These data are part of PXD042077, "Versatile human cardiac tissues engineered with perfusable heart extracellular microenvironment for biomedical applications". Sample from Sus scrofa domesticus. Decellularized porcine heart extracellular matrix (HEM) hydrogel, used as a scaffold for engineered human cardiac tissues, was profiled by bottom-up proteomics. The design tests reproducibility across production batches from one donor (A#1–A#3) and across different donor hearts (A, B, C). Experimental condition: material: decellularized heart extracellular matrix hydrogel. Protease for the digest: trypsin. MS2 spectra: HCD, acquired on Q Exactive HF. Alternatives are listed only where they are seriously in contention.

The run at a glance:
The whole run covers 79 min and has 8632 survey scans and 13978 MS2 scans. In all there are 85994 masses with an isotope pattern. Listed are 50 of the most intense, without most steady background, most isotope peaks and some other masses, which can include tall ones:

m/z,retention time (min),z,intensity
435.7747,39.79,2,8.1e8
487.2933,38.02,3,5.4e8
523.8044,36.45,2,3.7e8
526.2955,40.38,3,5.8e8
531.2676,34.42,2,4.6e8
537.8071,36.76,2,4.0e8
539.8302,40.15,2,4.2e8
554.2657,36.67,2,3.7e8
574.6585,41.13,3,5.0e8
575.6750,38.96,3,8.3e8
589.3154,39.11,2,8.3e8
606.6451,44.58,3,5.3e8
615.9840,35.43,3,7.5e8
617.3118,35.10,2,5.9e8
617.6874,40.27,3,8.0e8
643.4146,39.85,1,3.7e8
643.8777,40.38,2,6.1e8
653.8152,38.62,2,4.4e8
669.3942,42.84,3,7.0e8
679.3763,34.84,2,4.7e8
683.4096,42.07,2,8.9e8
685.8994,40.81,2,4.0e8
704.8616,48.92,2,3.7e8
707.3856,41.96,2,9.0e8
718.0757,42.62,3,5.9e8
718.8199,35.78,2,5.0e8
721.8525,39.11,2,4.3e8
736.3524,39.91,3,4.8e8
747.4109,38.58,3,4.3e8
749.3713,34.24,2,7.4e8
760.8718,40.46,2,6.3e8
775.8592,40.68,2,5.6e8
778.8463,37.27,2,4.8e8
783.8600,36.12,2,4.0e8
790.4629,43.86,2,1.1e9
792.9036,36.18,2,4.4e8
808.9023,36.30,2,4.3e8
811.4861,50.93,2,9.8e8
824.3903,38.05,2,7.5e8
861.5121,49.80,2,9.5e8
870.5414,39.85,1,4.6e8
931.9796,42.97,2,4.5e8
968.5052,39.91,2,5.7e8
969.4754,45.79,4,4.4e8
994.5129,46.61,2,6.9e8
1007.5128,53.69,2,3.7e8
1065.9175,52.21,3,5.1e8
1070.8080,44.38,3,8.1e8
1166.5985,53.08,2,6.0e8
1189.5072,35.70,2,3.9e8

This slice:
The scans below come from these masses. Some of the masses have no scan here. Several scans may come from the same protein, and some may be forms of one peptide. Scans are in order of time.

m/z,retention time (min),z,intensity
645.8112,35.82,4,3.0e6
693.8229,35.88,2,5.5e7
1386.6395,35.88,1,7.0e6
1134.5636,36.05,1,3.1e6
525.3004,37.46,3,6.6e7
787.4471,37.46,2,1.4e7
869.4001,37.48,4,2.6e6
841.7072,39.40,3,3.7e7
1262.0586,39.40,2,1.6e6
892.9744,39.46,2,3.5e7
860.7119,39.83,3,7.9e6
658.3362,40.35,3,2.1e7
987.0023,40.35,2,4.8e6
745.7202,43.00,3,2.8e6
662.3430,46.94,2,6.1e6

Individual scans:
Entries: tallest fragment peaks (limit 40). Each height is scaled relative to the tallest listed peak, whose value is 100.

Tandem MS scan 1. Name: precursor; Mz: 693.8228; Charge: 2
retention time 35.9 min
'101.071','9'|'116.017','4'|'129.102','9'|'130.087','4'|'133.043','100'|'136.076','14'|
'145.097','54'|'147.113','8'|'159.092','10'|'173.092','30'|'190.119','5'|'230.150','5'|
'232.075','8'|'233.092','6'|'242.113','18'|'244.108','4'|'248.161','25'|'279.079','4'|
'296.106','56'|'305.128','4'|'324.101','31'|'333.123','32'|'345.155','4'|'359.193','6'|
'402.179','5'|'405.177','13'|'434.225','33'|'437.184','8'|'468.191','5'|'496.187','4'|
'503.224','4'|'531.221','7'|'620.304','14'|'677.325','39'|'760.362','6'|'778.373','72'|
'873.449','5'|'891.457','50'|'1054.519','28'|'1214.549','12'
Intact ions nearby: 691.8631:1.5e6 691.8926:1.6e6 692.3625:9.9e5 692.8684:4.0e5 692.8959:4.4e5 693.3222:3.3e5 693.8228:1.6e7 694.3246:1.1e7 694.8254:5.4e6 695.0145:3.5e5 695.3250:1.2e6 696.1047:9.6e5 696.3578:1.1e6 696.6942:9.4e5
Top hit: TAC(+57.02)YITGWGETK [99%]
Protein: Plasminogen (PLG, P06867)
Ion assignments:
y(1)-H2O: 129.102
y(1)-NH3: 130.087
C(cam) immonium: 133.043
Y immonium: 136.076
a(2): 145.097
y(1): 147.113
W immonium: 159.092
b(2): 173.092
y(2)-H2O: 230.150
int. AC(+57.02): 232.075
int. GW: 244.108
y(2): 248.161
int. C(+57.02)Y-CO: 296.106
a(3): 305.128
int. C(+57.02)Y: 324.101
b(3): 333.123
int. TGW: 345.155
y(3)-H2O: 359.193
int. TGWG: 402.179
y(4): 434.225
int. C(+57.02)YI: 437.184
a(4): 468.191
b(4): 496.187
y(5): 620.304
y(6): 677.325
y(7)-H2O: 760.362
y(7): 778.373
y(8)-H2O: 873.449
y(8): 891.457
y(9): 1054.519
y(10): 1214.549

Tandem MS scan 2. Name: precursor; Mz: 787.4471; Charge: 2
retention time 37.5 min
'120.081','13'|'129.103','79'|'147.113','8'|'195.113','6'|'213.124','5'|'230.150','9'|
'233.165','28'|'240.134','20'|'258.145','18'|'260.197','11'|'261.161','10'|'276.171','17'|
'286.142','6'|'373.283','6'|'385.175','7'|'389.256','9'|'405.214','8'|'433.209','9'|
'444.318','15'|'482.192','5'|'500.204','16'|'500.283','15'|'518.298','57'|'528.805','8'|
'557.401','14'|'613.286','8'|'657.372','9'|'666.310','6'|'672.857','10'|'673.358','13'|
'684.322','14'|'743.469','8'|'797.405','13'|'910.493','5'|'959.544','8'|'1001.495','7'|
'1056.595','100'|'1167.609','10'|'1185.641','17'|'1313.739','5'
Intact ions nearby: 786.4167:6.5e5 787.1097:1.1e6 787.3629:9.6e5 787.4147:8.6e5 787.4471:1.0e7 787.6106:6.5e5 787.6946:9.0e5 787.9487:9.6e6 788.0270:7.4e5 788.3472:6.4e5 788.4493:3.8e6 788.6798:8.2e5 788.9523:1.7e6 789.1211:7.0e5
Top hit: LFKEPSEADIALLK [99%]
Protein: Plasminogen (PLG, P06867)
Ion assignments:
F immonium: 120.081
y(1)-H2O: 129.103
y(1): 147.113
int. KE-CO: 230.150
a(2): 233.165
int. KE-H2O: 240.134
int. KE: 258.145
y(2): 260.197
b(2): 261.161
int. FK: 276.171
y(3): 373.283
int. PSEA: 385.175
b(3): 389.256
int. FKE: 405.214
y(4): 444.318
int. PSEAD: 500.204
b(4)-H2O: 500.283
b(4): 518.298
y(10)^2: 528.805
y(5): 557.401
int. PSEADI: 613.286
y(12)^2: 657.372
y(7): 743.469
y(9): 959.544
y(10): 1056.595
y(11): 1185.641
y(12): 1313.739

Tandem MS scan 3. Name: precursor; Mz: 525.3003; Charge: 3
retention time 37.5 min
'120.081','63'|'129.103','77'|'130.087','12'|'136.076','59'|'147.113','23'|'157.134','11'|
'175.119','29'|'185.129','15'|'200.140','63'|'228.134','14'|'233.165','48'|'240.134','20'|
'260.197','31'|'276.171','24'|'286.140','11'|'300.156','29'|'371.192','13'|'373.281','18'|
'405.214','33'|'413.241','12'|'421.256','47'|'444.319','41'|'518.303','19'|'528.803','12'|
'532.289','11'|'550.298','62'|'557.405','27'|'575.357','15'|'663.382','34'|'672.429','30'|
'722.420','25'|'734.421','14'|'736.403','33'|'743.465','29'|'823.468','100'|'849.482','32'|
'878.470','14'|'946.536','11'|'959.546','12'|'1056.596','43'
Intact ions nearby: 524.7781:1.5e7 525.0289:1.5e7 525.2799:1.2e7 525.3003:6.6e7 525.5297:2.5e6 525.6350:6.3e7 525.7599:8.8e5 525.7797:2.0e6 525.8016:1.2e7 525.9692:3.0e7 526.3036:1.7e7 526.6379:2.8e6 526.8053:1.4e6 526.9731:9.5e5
The same neutral mass as scan 2, at another charge and at about the same time. Shared peaks include that scan's y(2), y(3), y(4), y(5), y(7), y(9), y(10) and y(10)^2.
Top hit: LFKEPSEADIALLK [99%]
Protein: Plasminogen (PLG, P06867)
Ion assignments:
F immonium: 120.081
y(1)-H2O: 129.103
y(1)-NH3: 130.087
y(1): 147.113
a(2): 233.165
y(2): 260.197
int. ADI: 300.156
int. ADIA: 371.192
y(3): 373.281
int. FKE: 405.214
int. DIAL: 413.241
y(4): 444.319
b(4): 518.303
y(10)^2: 528.803
y(5): 557.405
y(6): 672.429
y(7): 743.465
y(9): 959.546
y(10): 1056.596

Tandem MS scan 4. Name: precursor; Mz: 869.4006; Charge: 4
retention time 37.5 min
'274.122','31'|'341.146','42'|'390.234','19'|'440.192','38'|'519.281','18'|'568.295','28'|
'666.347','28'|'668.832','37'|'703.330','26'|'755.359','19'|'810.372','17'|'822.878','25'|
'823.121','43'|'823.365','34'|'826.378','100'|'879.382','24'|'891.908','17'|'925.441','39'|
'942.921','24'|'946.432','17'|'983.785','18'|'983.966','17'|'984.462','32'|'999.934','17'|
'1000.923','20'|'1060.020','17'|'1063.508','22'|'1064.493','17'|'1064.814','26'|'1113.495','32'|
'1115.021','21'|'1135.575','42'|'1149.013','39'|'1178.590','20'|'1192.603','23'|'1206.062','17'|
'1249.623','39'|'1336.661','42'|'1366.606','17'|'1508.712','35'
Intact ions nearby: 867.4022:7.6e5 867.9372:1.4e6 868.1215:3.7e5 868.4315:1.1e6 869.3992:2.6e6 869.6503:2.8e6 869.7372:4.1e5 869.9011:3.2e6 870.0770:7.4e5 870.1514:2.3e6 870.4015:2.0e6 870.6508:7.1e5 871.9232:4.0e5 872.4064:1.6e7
Top hit: VSPNELC(+57.02)AGHLAGGIDSC(+57.02)QGDSGGPLVC(+57.02)FEKDK [90%]
Protein: Plasminogen (PLG, P06867)
Ion assignments:
int. LC(+57.02): 274.122
int. PNE: 341.146
y(3): 390.234
y(4): 519.281
y(9)^2: 568.295
y(5): 666.347
y(12)^2: 668.832
y(15)-NH3^2: 810.372
y(31)^4: 822.878
y(31)^4 iso1: 823.121
y(31)^4 iso2: 823.365
y(6): 826.378
y(7): 925.441
y(18)^2: 999.934
y(30)^3: 1064.493
b(22)^2: 1113.495
y(9): 1135.575
y(22)^2: 1149.013
y(10): 1192.603
y(12): 1336.661
y(14): 1508.712

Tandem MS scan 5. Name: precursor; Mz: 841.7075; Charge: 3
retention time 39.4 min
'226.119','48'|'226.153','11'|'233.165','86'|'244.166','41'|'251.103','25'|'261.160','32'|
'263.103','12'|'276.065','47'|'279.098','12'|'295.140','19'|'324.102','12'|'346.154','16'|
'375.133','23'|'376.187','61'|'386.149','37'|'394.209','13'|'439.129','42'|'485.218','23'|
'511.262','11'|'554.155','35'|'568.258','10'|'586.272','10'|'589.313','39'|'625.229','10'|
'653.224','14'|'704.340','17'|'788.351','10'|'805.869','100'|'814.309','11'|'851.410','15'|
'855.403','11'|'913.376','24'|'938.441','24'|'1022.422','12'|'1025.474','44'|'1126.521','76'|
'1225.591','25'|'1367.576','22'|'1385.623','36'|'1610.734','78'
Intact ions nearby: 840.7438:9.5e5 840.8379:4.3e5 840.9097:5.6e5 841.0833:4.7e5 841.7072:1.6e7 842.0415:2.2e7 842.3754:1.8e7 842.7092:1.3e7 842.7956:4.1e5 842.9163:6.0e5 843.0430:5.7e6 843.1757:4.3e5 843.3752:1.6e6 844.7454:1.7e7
Top hit: LFDYC(+57.02)DVPQC(+57.02)VTSSFDC(+57.02)GKPK [99%]
Protein: Plasminogen (PLG, P06867)
Ion assignments:
int. PQ: 226.119
y(2)-H2O: 226.153
a(2): 233.165
y(2): 244.166
int. DY-CO: 251.103
b(2): 261.160
int. FD: 263.103
int. C(+57.02)D: 276.065
int. DY: 279.098
int. YC(+57.02): 324.102
int. C(+57.02)GK: 346.154
int. C(+57.02)DV: 375.133
b(3): 376.187
int. PQC(+57.02): 386.149
int. DYC(+57.02): 439.129
int. VPQC(+57.02): 485.218
int. DYC(+57.02)D: 554.155
y(5): 589.313
y(6): 704.340
y(14)^2: 805.869
b(6): 814.309
y(7): 851.410
y(15)^2: 855.403
b(7): 913.376
y(8): 938.441
y(9): 1025.474
y(10): 1126.521
y(11): 1225.591
y(12): 1385.623
y(14): 1610.734

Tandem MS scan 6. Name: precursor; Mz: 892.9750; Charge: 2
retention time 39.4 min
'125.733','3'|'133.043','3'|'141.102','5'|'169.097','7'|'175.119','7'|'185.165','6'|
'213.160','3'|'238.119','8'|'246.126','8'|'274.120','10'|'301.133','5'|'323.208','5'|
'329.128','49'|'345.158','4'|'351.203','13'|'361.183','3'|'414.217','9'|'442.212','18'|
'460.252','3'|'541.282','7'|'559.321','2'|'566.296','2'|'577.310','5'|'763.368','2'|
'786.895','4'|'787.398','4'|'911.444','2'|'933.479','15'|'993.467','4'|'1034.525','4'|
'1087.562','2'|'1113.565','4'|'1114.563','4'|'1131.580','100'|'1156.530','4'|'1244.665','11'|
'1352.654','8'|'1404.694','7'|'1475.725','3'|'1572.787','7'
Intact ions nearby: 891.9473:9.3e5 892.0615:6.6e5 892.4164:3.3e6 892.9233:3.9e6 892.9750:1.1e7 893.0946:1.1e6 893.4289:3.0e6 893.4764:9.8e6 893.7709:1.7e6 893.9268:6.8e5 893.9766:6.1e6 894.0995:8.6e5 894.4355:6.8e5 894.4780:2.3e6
Top hit: VIPAC(+57.02)LPTPNYVVADR [99%]
Protein: Plasminogen (PLG, P06867)
Ion assignments:
C(cam) immonium: 133.043
int. PA-CO: 141.102
int. PA: 169.097
y(1): 175.119
a(2): 185.165
b(2): 213.160
int. PAC(+57.02): 329.128
y(3): 361.183
int. IPAC(+57.02): 442.212
y(4): 460.252
b(5): 541.282
y(5): 559.321
y(10)^2: 566.296
y(14)^2: 786.895
y(14)^2 iso1: 787.398
y(8): 933.479
y(9): 1034.525
y(10)-H2O: 1113.565
y(10)-NH3: 1114.563
y(10): 1131.580
y(11): 1244.665
y(12): 1404.694
y(13): 1475.725
y(14): 1572.787
Likely interfering peptide: SWASPVYTEADGTFPR (2+), giving b(2) 274.120, b(3) 345.158, y(5) 577.310, y(9) 993.467, y(10) 1156.530, y(12) 1352.654

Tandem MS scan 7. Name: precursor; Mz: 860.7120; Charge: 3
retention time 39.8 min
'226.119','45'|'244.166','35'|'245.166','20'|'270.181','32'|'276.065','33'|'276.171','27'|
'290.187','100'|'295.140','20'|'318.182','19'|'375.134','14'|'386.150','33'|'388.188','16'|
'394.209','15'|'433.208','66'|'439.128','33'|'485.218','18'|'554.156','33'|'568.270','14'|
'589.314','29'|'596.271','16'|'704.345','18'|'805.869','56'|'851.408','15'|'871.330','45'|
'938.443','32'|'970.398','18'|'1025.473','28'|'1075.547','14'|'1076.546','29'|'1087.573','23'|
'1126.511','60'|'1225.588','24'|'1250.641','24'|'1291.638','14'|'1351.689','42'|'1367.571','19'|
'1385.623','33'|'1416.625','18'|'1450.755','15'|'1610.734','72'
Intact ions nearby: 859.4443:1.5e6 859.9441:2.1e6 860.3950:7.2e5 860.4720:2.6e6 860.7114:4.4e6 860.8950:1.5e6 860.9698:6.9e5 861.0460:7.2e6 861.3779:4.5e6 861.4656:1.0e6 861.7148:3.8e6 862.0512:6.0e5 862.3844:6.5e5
Compared with scan 5, this peptide measures about 57.01 Da heavier. Shared peaks include scan 5's y(7), y(8), y(9), y(10), y(11), y(12), y(14) and y(14)^2. Moved by the same mass: that scan's b(2) to 318.182, b(3) to 433.208, b(6) to 871.330, b(7) to 970.398.
Top hit: (+57.02)-LFDYC(+57.02)DVPQC(+57.02)VTSSFDC(+57.02)GKPK [75%]; or something else [25%]
Protein: Plasminogen (PLG, P06867), if the peptide is right
Ion assignments:
int. PQ: 226.119
y(2): 244.166
int. C(+57.02)D: 276.065
a(2): 290.187
b(2): 318.182
int. C(+57.02)DV: 375.134
int. PQC(+57.02): 386.150
b(3): 433.208
int. DYC(+57.02): 439.128
int. VPQC(+57.02): 485.218
int. DYC(+57.02)D: 554.156
y(5): 589.314
b(4): 596.271
y(6): 704.345
y(14)^2: 805.869
y(7): 851.408
b(6): 871.330
y(8): 938.443
b(7): 970.398
y(9): 1025.473
y(10): 1126.511
y(11): 1225.588
y(12): 1385.623
y(14): 1610.734

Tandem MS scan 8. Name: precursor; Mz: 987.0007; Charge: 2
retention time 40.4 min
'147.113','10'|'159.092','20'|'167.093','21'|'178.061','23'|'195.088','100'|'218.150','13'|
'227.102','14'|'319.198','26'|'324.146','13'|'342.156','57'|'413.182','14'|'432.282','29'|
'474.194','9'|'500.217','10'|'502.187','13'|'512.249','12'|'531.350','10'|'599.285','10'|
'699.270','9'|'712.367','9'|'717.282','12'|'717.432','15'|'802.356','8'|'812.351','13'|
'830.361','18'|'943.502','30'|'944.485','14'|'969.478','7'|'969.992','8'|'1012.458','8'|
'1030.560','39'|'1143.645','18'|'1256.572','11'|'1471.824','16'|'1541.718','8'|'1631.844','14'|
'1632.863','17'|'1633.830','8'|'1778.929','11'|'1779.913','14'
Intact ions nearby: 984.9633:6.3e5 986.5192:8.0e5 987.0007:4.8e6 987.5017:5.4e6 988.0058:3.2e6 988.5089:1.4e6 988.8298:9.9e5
Top hit: GHFC(+57.02)GGTLISPEWVLTAK [99%]
Protein: Plasminogen (PLG, P06867)
Ion assignments:
y(1): 147.113
W immonium: 159.092
a(2): 167.093
b(2): 195.088
y(2): 218.150
int. PE: 227.102
y(3): 319.198
b(3)-H2O: 324.146
b(3): 342.156
int. PEW: 413.182
y(4): 432.282
a(4): 474.194
int. SPEW: 500.217
b(4): 502.187
int. PEWV: 512.249
y(5): 531.350
b(7)-H2O: 699.270
b(7): 717.282
y(6): 717.432
b(8)-H2O: 812.351
b(8): 830.361
b(10)-H2O: 1012.458
y(9): 1030.560
y(10): 1143.645
b(12): 1256.572
y(14): 1471.824
b(14): 1541.718
y(15): 1631.844
y(16): 1778.929

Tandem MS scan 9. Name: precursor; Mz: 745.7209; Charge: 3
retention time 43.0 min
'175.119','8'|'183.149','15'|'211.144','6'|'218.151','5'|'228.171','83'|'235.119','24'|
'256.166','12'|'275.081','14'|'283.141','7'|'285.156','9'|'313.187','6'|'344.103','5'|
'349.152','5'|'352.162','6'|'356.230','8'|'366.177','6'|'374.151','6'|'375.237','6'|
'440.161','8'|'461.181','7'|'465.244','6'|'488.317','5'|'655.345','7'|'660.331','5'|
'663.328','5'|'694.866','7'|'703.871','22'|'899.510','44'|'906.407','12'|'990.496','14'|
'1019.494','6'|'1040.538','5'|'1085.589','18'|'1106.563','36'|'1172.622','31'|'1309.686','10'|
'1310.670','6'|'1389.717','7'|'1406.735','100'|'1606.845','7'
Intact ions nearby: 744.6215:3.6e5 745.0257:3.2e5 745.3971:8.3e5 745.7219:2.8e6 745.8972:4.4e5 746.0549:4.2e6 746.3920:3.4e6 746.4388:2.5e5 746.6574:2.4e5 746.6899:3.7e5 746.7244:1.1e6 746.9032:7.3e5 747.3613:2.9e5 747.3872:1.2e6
Top hit: (+57.02)-VVGGC(+57.02)VSIPHSWPWQISLR [60%]; or something else [40%]
Protein: Plasminogen (PLG, P06867), if the peptide is right
Ion assignments:
y(1): 175.119
int. IP-CO: 183.149
int. IP: 211.144
a(2): 228.171
int. PH: 235.119
b(2): 256.166
int. GGC(+57.02): 275.081
b(3): 313.187
int. VGGC(+57.02): 374.151
y(3): 375.237
y(4): 488.317
y(10)^2: 655.345
y(11)-H2O^2: 694.866
y(11)^2: 703.871
y(7): 899.510
y(17)^2: 990.496
y(8): 1085.589
y(9): 1172.622
y(10): 1309.686
y(11)-NH3: 1389.717
y(11): 1406.735
y(13): 1606.845

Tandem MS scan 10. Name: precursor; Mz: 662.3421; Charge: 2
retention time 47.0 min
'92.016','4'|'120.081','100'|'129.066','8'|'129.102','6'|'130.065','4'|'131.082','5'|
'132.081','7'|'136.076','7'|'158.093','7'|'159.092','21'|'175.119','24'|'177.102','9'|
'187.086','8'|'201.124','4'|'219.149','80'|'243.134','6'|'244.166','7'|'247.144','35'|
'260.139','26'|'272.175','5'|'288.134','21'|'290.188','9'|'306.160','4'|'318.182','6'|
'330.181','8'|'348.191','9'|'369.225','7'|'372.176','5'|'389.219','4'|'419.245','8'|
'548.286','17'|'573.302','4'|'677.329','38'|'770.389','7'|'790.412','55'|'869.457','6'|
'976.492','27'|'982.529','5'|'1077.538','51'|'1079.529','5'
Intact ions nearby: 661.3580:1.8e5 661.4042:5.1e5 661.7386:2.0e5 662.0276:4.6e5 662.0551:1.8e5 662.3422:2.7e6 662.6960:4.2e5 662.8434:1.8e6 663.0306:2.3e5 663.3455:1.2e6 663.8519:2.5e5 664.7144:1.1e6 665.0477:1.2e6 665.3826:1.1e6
Top hit: FVTWIEEIMR [99%]
Protein: Plasminogen (PLG, P06867)
Ion assignments:
F immonium: 120.081
y(1)-NH3: 158.093
W immonium: 159.092
y(1): 175.119
int. VT: 201.124
a(2): 219.149
int. IE: 243.134
b(2): 247.144
int. TW-CO: 260.139
int. TW: 288.134
y(2): 306.160
b(3)-H2O: 330.181
b(3): 348.191
int. IEE: 372.176
y(3): 419.245
y(4): 548.286
y(5): 677.329
y(6): 790.412
y(7): 976.492
y(8): 1077.538

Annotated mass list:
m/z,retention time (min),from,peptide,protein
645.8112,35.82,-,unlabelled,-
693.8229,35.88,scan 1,TAC(+57.02)YITGWGETK,PLG
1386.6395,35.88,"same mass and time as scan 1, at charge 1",TAC(+57.02)YITGWGETK,PLG
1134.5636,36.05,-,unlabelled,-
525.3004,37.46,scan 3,LFKEPSEADIALLK,PLG
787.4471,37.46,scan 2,LFKEPSEADIALLK,PLG
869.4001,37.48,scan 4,VSPNELC(+57.02)AGHLAGGIDSC(+57.02)QGDSGGPLVC(+57.02)FEKDK,PLG
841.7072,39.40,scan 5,LFDYC(+57.02)DVPQC(+57.02)VTSSFDC(+57.02)GKPK,PLG
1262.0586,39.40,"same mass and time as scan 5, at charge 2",LFDYC(+57.02)DVPQC(+57.02)VTSSFDC(+57.02)GKPK,PLG
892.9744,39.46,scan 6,VIPAC(+57.02)LPTPNYVVADR,PLG
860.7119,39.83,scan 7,(+57.02)-LFDYC(+57.02)DVPQC(+57.02)VTSSFDC(+57.02)GKPK (uncertain),"PLG, if the peptide is right"
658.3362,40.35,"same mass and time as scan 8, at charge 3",GHFC(+57.02)GGTLISPEWVLTAK,PLG
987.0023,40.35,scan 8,GHFC(+57.02)GGTLISPEWVLTAK,PLG
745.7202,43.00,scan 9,(+57.02)-VVGGC(+57.02)VSIPHSWPWQISLR (uncertain),"PLG, if the peptide is right"
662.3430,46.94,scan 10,FVTWIEEIMR,PLG

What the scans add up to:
- Scans 1, 2, 3, 4, 5, 6, 8 and 10: 7 peptides of Plasminogen (PLG, P06867). These scans cover residues 550-570, 603-620, 656-669, 680-707, 738-770 and 798-807 of its 809 residues. Scans 7 and 9 may belong here too.